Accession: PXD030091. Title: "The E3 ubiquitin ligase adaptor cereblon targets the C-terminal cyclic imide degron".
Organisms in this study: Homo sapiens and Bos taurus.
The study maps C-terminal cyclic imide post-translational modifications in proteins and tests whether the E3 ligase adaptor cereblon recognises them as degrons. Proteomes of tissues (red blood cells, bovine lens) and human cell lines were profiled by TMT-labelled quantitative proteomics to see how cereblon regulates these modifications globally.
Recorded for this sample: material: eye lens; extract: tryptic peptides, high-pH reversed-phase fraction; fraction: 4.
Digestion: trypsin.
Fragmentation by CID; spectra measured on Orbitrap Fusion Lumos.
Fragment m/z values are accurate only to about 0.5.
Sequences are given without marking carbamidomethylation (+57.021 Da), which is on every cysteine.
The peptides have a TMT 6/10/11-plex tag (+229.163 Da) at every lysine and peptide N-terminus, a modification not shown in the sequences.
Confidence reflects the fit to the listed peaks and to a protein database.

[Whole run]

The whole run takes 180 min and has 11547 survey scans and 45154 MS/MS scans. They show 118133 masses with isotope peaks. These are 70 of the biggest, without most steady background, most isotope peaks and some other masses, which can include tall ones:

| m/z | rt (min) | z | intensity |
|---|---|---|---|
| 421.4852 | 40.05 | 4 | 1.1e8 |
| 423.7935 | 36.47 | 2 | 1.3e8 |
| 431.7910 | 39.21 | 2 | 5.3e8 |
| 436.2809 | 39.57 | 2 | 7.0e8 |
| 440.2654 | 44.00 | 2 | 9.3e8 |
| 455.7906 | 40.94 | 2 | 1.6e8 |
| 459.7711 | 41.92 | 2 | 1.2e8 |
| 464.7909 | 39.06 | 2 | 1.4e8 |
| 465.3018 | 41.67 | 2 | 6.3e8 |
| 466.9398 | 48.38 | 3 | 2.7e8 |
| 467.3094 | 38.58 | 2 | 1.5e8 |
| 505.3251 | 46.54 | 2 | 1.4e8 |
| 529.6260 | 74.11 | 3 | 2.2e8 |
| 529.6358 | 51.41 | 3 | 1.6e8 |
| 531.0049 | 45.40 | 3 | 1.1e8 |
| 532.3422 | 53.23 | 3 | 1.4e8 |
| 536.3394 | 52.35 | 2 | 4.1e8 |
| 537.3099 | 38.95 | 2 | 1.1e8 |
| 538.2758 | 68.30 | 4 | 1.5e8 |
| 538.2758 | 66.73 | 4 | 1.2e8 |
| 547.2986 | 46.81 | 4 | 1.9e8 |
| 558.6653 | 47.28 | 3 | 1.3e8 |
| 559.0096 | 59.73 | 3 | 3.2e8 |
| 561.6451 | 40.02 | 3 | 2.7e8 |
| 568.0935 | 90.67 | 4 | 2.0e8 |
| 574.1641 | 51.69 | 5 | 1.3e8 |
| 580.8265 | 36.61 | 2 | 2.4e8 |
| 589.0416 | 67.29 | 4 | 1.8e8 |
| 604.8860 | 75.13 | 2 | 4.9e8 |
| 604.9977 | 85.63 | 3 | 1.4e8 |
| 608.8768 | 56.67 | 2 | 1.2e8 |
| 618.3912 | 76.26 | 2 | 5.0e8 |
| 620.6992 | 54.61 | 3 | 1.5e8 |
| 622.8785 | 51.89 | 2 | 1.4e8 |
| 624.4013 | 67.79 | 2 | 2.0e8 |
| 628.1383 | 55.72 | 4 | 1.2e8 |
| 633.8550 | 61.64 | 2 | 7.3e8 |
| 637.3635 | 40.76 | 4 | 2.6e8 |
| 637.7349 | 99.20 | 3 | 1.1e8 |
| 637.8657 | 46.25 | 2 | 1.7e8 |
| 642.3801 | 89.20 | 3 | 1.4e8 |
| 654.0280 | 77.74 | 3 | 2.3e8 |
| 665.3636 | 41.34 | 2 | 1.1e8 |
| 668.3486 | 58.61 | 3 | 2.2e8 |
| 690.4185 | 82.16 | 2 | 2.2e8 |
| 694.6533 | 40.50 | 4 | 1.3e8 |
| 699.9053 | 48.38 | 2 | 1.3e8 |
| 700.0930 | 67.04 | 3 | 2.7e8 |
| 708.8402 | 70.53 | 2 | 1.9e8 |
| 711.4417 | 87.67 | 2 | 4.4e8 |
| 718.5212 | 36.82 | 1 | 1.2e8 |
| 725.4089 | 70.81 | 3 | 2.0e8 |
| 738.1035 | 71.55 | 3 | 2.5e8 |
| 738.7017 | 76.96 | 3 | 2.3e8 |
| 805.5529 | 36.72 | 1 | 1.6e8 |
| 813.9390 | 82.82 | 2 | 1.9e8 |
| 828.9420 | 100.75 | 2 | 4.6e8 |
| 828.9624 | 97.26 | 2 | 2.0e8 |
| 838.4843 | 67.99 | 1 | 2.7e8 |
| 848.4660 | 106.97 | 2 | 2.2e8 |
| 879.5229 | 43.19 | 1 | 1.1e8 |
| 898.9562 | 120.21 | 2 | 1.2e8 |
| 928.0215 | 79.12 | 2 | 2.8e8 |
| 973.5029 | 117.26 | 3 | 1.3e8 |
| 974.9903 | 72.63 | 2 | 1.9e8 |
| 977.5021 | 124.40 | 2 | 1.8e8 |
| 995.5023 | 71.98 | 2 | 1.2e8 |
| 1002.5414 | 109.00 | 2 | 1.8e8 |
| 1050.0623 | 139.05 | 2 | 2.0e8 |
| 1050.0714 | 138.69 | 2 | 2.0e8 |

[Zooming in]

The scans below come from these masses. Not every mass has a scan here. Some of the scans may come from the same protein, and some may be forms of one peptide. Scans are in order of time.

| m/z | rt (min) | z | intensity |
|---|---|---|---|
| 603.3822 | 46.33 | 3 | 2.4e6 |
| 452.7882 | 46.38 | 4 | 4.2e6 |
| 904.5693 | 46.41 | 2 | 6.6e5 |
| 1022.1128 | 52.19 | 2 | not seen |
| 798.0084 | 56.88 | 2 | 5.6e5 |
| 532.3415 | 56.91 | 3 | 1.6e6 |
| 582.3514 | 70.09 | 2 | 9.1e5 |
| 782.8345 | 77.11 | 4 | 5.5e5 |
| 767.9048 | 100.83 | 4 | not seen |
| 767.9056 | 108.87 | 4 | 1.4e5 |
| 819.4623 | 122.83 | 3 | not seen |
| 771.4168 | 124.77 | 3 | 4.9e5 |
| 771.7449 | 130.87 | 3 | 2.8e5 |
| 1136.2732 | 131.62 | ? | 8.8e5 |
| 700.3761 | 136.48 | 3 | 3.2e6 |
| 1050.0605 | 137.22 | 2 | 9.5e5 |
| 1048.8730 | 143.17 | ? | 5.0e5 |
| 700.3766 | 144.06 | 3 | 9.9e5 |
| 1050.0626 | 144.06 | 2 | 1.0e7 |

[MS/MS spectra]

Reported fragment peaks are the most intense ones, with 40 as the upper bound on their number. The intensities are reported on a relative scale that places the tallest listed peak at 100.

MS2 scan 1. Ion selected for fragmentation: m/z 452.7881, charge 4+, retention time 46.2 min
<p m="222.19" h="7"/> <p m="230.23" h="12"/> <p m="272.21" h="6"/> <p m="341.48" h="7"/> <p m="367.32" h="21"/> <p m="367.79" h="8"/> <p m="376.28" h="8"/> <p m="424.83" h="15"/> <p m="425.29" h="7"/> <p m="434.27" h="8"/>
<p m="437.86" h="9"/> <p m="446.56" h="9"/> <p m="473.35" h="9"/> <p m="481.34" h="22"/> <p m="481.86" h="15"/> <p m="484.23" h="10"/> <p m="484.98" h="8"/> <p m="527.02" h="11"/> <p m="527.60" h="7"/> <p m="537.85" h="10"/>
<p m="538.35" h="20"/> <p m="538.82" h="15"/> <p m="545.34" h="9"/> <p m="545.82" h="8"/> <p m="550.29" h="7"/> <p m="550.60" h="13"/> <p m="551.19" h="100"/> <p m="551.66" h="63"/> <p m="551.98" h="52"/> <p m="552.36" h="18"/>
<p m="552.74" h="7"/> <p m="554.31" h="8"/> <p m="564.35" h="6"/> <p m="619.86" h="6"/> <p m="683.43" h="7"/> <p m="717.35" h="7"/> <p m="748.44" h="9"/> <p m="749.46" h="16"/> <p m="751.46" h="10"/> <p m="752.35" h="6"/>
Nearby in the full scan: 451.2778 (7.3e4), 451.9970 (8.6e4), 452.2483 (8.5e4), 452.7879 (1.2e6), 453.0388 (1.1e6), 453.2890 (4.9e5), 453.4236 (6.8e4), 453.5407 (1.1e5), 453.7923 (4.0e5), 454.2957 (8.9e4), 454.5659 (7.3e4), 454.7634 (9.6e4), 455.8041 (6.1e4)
Fragment assignments: 376.28 y1 | 537.85 y5++ | 683.43 y7++ | 222.19 b2++ | 554.31 b3-NH3
What it could be: {"GRQYLLDKK": "almost certain, 99%"}
Source protein: Gamma-crystallin S (CRYGS, P06504)

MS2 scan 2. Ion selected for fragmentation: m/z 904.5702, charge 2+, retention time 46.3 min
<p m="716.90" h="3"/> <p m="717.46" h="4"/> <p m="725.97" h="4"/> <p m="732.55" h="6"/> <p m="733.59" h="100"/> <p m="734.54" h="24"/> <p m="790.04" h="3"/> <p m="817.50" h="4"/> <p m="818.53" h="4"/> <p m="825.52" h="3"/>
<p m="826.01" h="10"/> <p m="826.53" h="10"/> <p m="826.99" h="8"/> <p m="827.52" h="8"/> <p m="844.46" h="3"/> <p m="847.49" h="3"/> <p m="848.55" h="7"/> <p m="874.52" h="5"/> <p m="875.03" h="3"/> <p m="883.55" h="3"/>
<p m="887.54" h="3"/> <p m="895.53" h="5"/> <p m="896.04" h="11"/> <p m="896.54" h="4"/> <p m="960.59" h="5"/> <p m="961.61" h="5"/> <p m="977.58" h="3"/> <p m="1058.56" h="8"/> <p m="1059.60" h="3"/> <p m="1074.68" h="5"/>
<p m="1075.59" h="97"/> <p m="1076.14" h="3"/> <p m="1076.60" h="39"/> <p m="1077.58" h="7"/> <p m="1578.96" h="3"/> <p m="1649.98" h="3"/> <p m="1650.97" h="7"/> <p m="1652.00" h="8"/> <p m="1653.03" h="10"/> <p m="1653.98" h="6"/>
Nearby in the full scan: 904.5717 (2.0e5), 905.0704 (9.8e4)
Fragment assignments: 733.59 y2 | 848.55 y3 | 1074.68 y5 | 847.49 b5 | 960.59 b6 | 1075.59 b7 | 717.46 b4-NH3 | 1058.56 b7-NH3 | 895.53 precursor-H2O++ | 734.54 y2 M+1 | 1059.60 b7-NH3 M+1
What it could be: {"GRQYLLDKK": "almost certain, 99%"}
Source protein: Gamma-crystallin S (CRYGS, P06504)

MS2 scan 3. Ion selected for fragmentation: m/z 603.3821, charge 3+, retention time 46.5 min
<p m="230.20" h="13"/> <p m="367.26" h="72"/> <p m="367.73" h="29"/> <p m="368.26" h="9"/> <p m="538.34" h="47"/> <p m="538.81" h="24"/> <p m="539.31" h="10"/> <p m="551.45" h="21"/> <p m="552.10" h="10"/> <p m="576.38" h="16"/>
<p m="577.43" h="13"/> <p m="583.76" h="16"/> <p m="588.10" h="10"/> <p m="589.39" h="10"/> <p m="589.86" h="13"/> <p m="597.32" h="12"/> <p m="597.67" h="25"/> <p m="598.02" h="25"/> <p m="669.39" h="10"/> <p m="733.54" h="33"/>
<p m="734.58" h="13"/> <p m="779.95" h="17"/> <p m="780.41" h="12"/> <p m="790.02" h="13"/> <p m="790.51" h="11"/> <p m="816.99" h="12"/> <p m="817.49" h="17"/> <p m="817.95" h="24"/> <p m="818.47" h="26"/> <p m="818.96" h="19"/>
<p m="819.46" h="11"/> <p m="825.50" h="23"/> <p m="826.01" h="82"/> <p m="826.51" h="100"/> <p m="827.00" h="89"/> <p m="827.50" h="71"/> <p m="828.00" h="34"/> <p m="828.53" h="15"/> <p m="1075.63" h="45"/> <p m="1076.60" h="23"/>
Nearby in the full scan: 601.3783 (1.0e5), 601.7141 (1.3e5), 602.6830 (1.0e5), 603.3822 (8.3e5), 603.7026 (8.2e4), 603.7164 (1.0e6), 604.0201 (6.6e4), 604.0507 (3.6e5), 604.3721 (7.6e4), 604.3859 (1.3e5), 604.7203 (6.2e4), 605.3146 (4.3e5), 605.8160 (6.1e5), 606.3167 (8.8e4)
Fragment assignments: 733.54 y2 | 367.73 b4++ | 1075.63 b7 | 538.81 b7++ | 597.67 precursor-H2O+++ | 734.58 y2 M+1 | 1076.60 b7 M+1
What it could be: {"GRQYLLDKK": "highly likely, 90%"}
Source protein: Gamma-crystallin S (CRYGS, P06504)

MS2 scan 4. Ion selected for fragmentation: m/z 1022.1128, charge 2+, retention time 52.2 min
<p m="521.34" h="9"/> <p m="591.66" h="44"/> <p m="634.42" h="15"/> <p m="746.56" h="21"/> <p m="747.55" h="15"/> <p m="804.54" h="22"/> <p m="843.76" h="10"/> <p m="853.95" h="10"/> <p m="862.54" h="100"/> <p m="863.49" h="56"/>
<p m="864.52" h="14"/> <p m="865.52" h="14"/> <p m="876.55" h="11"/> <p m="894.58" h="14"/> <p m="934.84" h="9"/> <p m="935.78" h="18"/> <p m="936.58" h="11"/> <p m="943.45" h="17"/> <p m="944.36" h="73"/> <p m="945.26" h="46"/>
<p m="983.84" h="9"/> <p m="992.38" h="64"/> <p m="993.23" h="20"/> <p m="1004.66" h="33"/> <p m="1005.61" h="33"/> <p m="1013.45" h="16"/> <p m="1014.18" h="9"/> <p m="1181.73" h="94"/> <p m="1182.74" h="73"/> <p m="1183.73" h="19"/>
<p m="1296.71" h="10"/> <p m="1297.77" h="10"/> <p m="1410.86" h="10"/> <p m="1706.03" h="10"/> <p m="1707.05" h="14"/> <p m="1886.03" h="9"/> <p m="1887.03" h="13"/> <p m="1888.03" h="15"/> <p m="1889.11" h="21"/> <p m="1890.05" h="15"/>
Fragment assignments: 1181.73 y5 | 591.66 y5++ | 1296.71 y6 | 843.76 y9++ | 521.34 b2 | 634.42 b3 | 862.54 b5 | 1706.03 b8 | 1013.45 precursor-H2O++ | 863.49 b5 M+1 | 1182.74 y5 M+1 | 1707.05 b8 M+1
What it could be: {"QYLLDKKEYR": "almost certain, 99%"}
Source protein: Gamma-crystallin S (CRYGS, P06504)

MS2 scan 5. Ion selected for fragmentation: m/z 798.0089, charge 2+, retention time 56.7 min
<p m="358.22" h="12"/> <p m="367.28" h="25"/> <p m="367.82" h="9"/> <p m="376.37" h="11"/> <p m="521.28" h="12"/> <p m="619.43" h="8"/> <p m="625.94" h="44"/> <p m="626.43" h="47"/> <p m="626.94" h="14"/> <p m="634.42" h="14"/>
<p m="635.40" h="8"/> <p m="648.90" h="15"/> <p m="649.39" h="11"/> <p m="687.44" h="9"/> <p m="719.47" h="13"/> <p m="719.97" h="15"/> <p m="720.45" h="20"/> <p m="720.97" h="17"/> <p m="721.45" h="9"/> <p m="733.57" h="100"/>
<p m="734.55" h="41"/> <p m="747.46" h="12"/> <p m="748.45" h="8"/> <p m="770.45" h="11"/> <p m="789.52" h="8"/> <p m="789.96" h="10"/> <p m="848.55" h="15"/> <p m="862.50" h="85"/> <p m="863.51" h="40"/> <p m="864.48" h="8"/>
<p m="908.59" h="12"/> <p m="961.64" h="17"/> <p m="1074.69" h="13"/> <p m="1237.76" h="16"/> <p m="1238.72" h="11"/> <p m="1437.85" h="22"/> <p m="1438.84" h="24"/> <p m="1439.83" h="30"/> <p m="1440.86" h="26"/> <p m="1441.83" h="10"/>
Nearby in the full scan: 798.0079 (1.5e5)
Compared with scan 2, this peptide measures about 213.12 Da lighter. The peaks in common include scan 2's y2, y3 and y5. Shifted by that mass: that scan's b5 to 634.42 (b3 here), b6 to 747.46 (b4 here), b7 to 862.50 (b5 here).
Fragment assignments: 376.37 y1 | 733.57 y2 | 848.55 y3 | 961.64 y4 | 1074.69 y5 | 1237.76 y6 | 619.43 y6++ | 358.22 b1 | 521.28 b2 | 634.42 b3 | 747.46 b4 | 862.50 b5 | 719.47 a4 | 789.96 precursor-NH3++ | 734.55 y2 M+1 | 863.51 b5 M+1 | 1238.72 y6 M+1
What it could be: {"QYLLDKK": "almost certain, 99%"}
Source protein: Gamma-crystallin S (CRYGS, P06504)

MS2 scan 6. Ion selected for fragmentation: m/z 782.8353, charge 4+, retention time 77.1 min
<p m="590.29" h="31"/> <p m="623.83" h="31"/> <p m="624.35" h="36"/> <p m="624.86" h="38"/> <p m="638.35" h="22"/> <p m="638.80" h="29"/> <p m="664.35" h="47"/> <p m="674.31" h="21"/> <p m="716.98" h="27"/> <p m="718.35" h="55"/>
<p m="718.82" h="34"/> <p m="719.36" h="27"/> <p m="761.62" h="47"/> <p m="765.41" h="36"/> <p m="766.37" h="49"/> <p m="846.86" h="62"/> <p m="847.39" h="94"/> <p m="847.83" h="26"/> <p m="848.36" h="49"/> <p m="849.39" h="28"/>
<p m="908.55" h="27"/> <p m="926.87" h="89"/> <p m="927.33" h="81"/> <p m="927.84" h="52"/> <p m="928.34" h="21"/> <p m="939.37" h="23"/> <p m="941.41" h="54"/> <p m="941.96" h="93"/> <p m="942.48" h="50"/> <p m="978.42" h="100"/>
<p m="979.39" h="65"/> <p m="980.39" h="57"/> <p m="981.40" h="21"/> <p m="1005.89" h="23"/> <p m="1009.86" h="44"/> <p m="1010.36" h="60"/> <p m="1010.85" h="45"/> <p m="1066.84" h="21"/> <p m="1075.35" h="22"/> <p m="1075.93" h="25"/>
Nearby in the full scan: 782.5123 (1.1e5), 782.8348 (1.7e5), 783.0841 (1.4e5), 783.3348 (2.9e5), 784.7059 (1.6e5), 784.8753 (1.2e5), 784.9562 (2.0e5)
Fragment assignments: 590.29 y4 | 718.35 y5 | 847.39 y6 | 978.42 y7 | 638.35 y10++ | 941.41 y15++ | 1005.89 y16++ | 716.98 y17+++ | 664.35 b4 | 623.83 b9++ | 674.31 b10++ | 846.86 b13++ | 926.87 b14++ | 1075.93 b17++ | 979.39 y7 M+1
What it could be: {"GDFN[+0.9840]GQMHETTEDCPSIMEQFHMR at M+1": "highly likely, 90%"}
Source protein: Gamma-crystallin S (CRYGS, P06504)

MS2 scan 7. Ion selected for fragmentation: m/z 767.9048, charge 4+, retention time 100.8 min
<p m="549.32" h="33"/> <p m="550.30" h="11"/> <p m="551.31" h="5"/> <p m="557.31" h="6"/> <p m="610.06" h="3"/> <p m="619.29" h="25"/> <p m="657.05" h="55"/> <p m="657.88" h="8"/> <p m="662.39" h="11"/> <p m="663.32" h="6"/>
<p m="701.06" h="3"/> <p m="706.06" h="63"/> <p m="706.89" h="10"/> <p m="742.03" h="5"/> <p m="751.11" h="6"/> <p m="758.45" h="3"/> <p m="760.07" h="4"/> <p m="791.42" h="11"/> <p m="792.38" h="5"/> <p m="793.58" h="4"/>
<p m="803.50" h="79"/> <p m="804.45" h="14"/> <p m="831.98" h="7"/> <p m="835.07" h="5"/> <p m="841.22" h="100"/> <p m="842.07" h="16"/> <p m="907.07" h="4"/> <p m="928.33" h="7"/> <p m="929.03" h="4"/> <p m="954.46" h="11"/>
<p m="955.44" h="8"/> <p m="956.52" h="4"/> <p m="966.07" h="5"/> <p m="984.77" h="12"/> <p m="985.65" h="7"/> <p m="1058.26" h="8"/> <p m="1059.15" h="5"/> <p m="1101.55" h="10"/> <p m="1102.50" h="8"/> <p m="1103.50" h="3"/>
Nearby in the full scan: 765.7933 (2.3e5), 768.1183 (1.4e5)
Fragment assignments: 549.32 y4 | 662.39 y5 | 791.42 y6 | 954.46 y7 | 1101.55 y8 | 701.06 y10++ | 619.29 b12+++ | 984.77 b13++ | 657.05 b13+++ | 1058.26 b14++ | 706.06 b14+++ | 803.50 b16+++ | 841.22 b17+++ | 550.30 y4 M+1 | 792.38 y6 M+1 | 955.44 y7 M+1 | 1102.50 y8 M+1
What it could be: {"EVHSCKVLEGAWIFYELPNYR": "highly likely, 90%"}
Source protein: Gamma-crystallin S (CRYGS, P06504)

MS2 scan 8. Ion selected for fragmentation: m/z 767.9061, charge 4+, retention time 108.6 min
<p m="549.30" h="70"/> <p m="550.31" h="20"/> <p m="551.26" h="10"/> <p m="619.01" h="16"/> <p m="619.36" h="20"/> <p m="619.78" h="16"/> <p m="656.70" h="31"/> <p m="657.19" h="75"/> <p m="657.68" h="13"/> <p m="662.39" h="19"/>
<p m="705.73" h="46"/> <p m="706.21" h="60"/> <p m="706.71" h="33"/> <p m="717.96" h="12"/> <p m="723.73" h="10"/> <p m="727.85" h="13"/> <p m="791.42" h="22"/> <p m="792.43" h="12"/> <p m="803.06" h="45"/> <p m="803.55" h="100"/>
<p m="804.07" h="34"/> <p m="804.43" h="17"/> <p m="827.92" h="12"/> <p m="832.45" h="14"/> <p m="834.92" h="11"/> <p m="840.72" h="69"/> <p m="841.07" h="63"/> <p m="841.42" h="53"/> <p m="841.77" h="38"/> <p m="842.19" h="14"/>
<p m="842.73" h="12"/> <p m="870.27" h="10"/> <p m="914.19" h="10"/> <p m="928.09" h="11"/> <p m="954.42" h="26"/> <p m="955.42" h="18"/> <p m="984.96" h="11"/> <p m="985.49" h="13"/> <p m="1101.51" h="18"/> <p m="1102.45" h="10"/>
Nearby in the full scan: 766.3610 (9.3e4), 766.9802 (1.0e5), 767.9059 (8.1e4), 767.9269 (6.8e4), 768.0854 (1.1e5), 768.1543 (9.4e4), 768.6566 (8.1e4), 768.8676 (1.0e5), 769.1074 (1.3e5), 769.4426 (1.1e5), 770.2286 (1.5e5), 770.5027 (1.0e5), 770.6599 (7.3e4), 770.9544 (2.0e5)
Same precursor as scan 7, but 8 min later. Recurring here: scan 7's b14+++, b16+++, b17+++, y4, y5, y6, y7 and y8.
Fragment assignments: 549.30 y4 | 662.39 y5 | 791.42 y6 | 954.42 y7 | 1101.51 y8 | 834.92 b11++ | 928.09 b12++ | 656.70 b13+++ | 705.73 b14+++ | 803.06 b16+++ | 841.07 b17+++ | 550.31 y4 M+1 | 792.43 y6 M+1 | 955.42 y7 M+1 | 1102.45 y8 M+1
What it could be: {"EVHSCKVLEGAWIFYELPNYR": "highly likely, 90%"}
Source protein: Gamma-crystallin S (CRYGS, P06504)

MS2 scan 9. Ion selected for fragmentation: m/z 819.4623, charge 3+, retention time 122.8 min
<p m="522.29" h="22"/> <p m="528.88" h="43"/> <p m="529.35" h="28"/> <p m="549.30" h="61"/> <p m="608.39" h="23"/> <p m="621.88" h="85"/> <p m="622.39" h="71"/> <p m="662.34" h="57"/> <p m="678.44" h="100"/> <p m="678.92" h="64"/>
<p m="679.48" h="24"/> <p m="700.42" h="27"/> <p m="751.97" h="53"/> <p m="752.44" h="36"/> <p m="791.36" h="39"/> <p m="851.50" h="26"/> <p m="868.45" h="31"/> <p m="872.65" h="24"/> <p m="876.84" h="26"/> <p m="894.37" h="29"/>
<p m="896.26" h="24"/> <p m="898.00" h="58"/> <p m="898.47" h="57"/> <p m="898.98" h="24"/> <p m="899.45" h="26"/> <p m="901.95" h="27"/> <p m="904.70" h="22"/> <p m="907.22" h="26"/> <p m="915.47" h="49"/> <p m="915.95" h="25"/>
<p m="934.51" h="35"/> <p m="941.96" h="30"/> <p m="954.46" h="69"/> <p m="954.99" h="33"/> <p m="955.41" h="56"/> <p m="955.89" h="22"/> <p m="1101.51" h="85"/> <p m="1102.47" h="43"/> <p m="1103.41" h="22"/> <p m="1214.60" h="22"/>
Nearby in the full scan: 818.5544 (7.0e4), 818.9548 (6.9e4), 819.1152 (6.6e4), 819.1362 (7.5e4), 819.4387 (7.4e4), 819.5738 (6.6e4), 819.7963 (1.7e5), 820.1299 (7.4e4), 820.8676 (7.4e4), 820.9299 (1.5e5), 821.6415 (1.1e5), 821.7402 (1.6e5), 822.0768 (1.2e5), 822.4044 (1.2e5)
Compared with scan 7, this peptide measures about 612.23 Da lighter. The peaks in common include scan 7's y4, y5, y6, y7 and y8. Moved by the same mass, divided by the ion's charge: that scan's b13++ to 678.44 (b8++ here), b14++ to 751.97 (b9++ here).
Fragment assignments: 549.30 y4 | 662.34 y5 | 791.36 y6 | 954.46 y7 | 1101.51 y8 | 1214.60 y9 | 528.88 b6++ | 621.88 b7++ | 678.44 b8++ | 751.97 b9++ | 898.00 b11++ | 954.99 b12++ | 1102.47 y8 M+1
What it could be: {"KVLEGAWIFYELPNYR": "highly likely, 90%"}
Source protein: Gamma-crystallin S (CRYGS, P06504)

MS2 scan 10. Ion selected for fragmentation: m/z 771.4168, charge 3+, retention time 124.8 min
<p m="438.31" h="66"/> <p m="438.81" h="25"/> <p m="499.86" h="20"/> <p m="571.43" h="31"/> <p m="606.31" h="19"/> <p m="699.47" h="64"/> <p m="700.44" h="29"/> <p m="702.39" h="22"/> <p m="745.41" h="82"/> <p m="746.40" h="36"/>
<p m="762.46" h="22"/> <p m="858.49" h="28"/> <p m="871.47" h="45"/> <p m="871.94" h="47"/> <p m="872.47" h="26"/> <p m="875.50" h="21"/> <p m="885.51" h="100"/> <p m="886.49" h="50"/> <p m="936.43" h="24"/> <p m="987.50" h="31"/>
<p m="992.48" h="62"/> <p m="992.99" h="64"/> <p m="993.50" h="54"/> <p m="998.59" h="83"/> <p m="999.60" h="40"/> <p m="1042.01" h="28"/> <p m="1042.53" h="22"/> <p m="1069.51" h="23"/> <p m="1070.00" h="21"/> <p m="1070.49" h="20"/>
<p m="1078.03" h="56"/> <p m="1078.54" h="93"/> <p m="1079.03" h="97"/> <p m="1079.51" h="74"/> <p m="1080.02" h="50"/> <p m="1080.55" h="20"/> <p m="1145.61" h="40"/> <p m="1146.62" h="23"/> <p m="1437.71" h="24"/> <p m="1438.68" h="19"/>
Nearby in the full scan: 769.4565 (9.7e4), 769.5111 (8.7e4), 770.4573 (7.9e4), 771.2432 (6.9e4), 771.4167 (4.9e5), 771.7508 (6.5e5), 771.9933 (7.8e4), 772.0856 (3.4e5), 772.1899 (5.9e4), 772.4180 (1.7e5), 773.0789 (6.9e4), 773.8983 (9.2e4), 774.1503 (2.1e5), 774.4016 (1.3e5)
Fragment assignments: 762.46 y6 | 875.50 y7 | 438.31 y7++ | 871.94 y14++ | 936.43 y15++ | 992.99 y16++ | 571.43 b3 | 699.47 b5 | 885.51 b6 | 998.59 b7 | 499.86 b7++ | 1145.61 b8 | 1437.71 b10 | 1069.51 b16++ | 745.41 y6-NH3 | 858.49 y7-NH3 | 700.44 b5 M+1 | 746.40 y6-NH3 M+1 | 886.49 b6 M+1 | 999.60 b7 M+1 | 1146.62 b8 M+1 | 1438.68 b10 M+1
What it could be: {"VLEGAWIFYELPNYRGR": "almost certain, 99%"}
Source protein: Gamma-crystallin S (CRYGS, P06504)

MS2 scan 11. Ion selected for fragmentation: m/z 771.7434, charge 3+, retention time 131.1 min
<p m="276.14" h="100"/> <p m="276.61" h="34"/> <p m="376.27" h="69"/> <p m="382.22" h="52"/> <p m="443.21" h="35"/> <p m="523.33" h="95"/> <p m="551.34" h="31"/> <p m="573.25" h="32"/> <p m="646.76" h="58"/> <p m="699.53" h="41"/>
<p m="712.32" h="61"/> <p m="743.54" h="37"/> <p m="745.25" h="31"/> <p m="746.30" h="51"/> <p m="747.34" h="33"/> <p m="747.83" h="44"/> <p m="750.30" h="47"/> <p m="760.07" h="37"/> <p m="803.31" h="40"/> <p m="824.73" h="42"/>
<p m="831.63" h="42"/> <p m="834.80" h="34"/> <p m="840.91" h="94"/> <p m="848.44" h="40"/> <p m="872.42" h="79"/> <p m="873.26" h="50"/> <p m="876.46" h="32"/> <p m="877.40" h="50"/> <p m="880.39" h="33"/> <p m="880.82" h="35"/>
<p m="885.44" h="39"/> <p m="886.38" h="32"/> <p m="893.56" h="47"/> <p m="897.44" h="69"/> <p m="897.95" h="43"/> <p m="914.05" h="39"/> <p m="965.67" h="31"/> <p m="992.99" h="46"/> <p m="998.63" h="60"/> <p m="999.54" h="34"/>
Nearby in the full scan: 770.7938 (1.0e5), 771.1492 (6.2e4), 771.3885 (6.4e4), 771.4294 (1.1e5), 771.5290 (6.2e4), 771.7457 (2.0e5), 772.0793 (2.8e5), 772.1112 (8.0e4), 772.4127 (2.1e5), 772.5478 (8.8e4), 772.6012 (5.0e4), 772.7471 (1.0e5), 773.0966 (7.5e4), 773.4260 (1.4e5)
Relative to scan 10, this peptide measures about 0.98 Da heavier. Shared peaks include that scan's b5, b6, b7, y14++ and y16++.
Fragment assignments: 551.34 y4 | 876.46 y7 | 872.42 y14++ | 992.99 y16++ | 699.53 b5 | 885.44 b6 | 998.63 b7 | 573.25 b8++ | 824.73 b12++ | 999.54 b7 M+1
What it could be: {"VLEGAWIFYELPN[+0.9840]YRGR": "almost certain, 98%"}
Source protein: Gamma-crystallin S (CRYGS, P06504)

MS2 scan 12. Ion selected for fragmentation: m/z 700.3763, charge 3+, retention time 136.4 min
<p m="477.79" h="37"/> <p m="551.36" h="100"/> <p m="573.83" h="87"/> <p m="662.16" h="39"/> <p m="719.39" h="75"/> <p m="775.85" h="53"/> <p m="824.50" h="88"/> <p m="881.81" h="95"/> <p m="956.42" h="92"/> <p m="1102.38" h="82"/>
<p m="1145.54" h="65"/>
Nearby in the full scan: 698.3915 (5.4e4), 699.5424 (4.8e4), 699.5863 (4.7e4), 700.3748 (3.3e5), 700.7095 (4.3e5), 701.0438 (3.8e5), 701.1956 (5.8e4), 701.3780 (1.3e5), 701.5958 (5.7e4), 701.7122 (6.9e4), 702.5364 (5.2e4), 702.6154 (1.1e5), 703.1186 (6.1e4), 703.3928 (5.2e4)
Fragment assignments: 662.16 y5 | 477.79 y7++ | 551.36 y8++ | 1145.54 b8 | 719.39 b10++ | 775.85 b11++ | 824.50 b12++ | 881.81 b13++
What it could be: {"VLEGAWIFYELPNYR": "about even, 60%", "none of these": "about even, 40%"}
Source protein: Gamma-crystallin S (CRYGS, P06504), if the peptide is right

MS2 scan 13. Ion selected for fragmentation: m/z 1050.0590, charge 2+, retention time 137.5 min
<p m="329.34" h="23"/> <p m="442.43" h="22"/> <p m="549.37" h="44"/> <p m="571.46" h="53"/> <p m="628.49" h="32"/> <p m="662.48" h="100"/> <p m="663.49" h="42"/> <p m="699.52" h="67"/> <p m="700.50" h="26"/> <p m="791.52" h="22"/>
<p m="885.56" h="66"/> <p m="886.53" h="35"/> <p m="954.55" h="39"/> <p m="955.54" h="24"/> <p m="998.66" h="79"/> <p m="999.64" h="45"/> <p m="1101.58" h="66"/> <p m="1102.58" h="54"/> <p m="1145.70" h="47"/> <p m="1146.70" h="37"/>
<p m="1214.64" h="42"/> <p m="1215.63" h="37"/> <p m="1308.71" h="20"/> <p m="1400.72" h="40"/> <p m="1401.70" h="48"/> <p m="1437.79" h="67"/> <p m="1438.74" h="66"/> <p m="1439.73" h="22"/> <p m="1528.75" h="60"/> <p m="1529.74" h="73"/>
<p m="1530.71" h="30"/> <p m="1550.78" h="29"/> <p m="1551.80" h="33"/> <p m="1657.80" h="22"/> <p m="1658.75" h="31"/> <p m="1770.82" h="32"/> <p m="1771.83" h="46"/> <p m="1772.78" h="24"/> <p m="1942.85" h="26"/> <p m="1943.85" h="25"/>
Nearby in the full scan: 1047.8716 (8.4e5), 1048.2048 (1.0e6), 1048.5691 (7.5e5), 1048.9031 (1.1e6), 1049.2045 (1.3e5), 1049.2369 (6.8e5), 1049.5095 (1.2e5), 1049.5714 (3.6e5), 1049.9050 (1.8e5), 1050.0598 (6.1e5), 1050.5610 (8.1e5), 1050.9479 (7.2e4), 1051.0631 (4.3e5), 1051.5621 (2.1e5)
Compared with scan 10, this peptide measures about 213.13 Da lighter. Recurring here: scan 10's b3, b5, b6, b7, b8 and b10. Moved by the same mass: scan 10's y6 to 549.37 (y4 here), y7 to 662.48 (y5 here).
Fragment assignments: 549.37 y4 | 662.48 y5 | 791.52 y6 | 954.55 y7 | 1101.58 y8 | 1214.64 y9 | 1400.72 y10 | 1528.75 y12 | 1657.80 y13 | 1770.82 y14 | 329.34 b1 | 442.43 b2 | 571.46 b3 | 628.49 b4 | 699.52 b5 | 885.56 b6 | 998.66 b7 | 1145.70 b8 | 1308.71 b9 | 1437.79 b10 | 1550.78 b11 | 663.49 y5 M+1 | 700.50 b5 M+1 | 886.53 b6 M+1 | 955.54 y7 M+1 | 999.64 b7 M+1 | 1102.58 y8 M+1 | 1146.70 b8 M+1 | 1215.63 y9 M+1 | 1438.74 b10 M+1 | 1551.80 b11 M+1
What it could be: {"VLEGAWIFYELPNYR": "almost certain, 99%"}
Source protein: Gamma-crystallin S (CRYGS, P06504)

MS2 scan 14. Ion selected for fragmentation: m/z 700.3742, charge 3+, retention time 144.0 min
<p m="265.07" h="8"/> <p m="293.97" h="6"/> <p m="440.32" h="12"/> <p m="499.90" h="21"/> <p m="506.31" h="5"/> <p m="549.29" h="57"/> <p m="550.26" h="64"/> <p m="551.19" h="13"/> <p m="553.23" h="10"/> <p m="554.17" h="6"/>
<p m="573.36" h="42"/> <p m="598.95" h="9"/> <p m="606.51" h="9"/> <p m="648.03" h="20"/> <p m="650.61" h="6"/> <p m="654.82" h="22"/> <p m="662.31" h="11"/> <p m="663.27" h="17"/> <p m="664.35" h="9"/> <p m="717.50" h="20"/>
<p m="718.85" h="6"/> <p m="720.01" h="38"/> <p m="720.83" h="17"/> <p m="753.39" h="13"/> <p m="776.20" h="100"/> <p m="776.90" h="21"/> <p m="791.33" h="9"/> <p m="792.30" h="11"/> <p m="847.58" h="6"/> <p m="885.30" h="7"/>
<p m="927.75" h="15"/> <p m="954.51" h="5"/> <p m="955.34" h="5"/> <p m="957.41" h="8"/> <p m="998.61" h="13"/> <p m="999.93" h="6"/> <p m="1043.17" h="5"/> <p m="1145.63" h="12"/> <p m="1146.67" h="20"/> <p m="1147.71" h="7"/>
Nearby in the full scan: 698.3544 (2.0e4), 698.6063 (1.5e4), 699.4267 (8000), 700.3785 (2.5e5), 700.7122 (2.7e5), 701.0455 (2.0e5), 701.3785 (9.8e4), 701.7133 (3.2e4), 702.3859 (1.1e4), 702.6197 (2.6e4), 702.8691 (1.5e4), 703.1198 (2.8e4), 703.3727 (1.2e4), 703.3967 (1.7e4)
The same neutral mass as scan 13, at another charge, but 7 min later. Shared peaks include scan 13's b6, b7, b8, y4, y5, y6 and y7.
Fragment assignments: 549.29 y4 | 662.31 y5 | 791.33 y6 | 954.51 y7 | 885.30 b6 | 998.61 b7 | 499.90 b7++ | 1145.63 b8 | 573.36 b8++ | 654.82 b9++ | 776.20 b11++ | 598.95 y9-H2O++ | 553.23 b3-H2O
What it could be: {"VLEGAWIFYELPNYR": "highly likely, 90%"}
Source protein: Gamma-crystallin S (CRYGS, P06504)

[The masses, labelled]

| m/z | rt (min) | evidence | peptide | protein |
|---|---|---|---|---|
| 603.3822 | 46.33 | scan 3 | GRQYLLDKK | CRYGS |
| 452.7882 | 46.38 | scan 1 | GRQYLLDKK | CRYGS |
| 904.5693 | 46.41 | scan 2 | GRQYLLDKK | CRYGS |
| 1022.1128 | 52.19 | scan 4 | QYLLDKKEYR | CRYGS |
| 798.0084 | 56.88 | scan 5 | QYLLDKK | CRYGS |
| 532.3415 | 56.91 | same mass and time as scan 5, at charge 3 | QYLLDKK | CRYGS |
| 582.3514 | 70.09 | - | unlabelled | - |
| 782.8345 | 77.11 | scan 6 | GDFN[+0.9840]GQMHETTEDCPSIMEQFHMR at M+1 | CRYGS |
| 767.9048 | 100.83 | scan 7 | EVHSCKVLEGAWIFYELPNYR | CRYGS |
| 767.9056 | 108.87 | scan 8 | EVHSCKVLEGAWIFYELPNYR | CRYGS |
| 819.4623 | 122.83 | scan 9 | KVLEGAWIFYELPNYR | CRYGS |
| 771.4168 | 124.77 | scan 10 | VLEGAWIFYELPNYRGR | CRYGS |
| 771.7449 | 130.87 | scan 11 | VLEGAWIFYELPN[+0.9840]YRGR | CRYGS |
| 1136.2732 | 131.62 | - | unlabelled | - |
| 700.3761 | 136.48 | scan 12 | VLEGAWIFYELPNYR (uncertain) | CRYGS, if the peptide is right |
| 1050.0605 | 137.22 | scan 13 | VLEGAWIFYELPNYR | CRYGS |
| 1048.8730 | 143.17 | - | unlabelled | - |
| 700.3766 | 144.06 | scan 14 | VLEGAWIFYELPNYR | CRYGS |
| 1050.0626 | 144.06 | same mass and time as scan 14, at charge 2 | VLEGAWIFYELPNYR | CRYGS |

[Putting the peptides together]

- Scans 1, 2, 3, 4, 5, 6, 7, 8, 9, 10, 11, 13 and 14: 8 peptides of Gamma-crystallin S (CRYGS, P06504). These scans cover residues 102-158 of its 178 residues. Scan 12 may belong here too.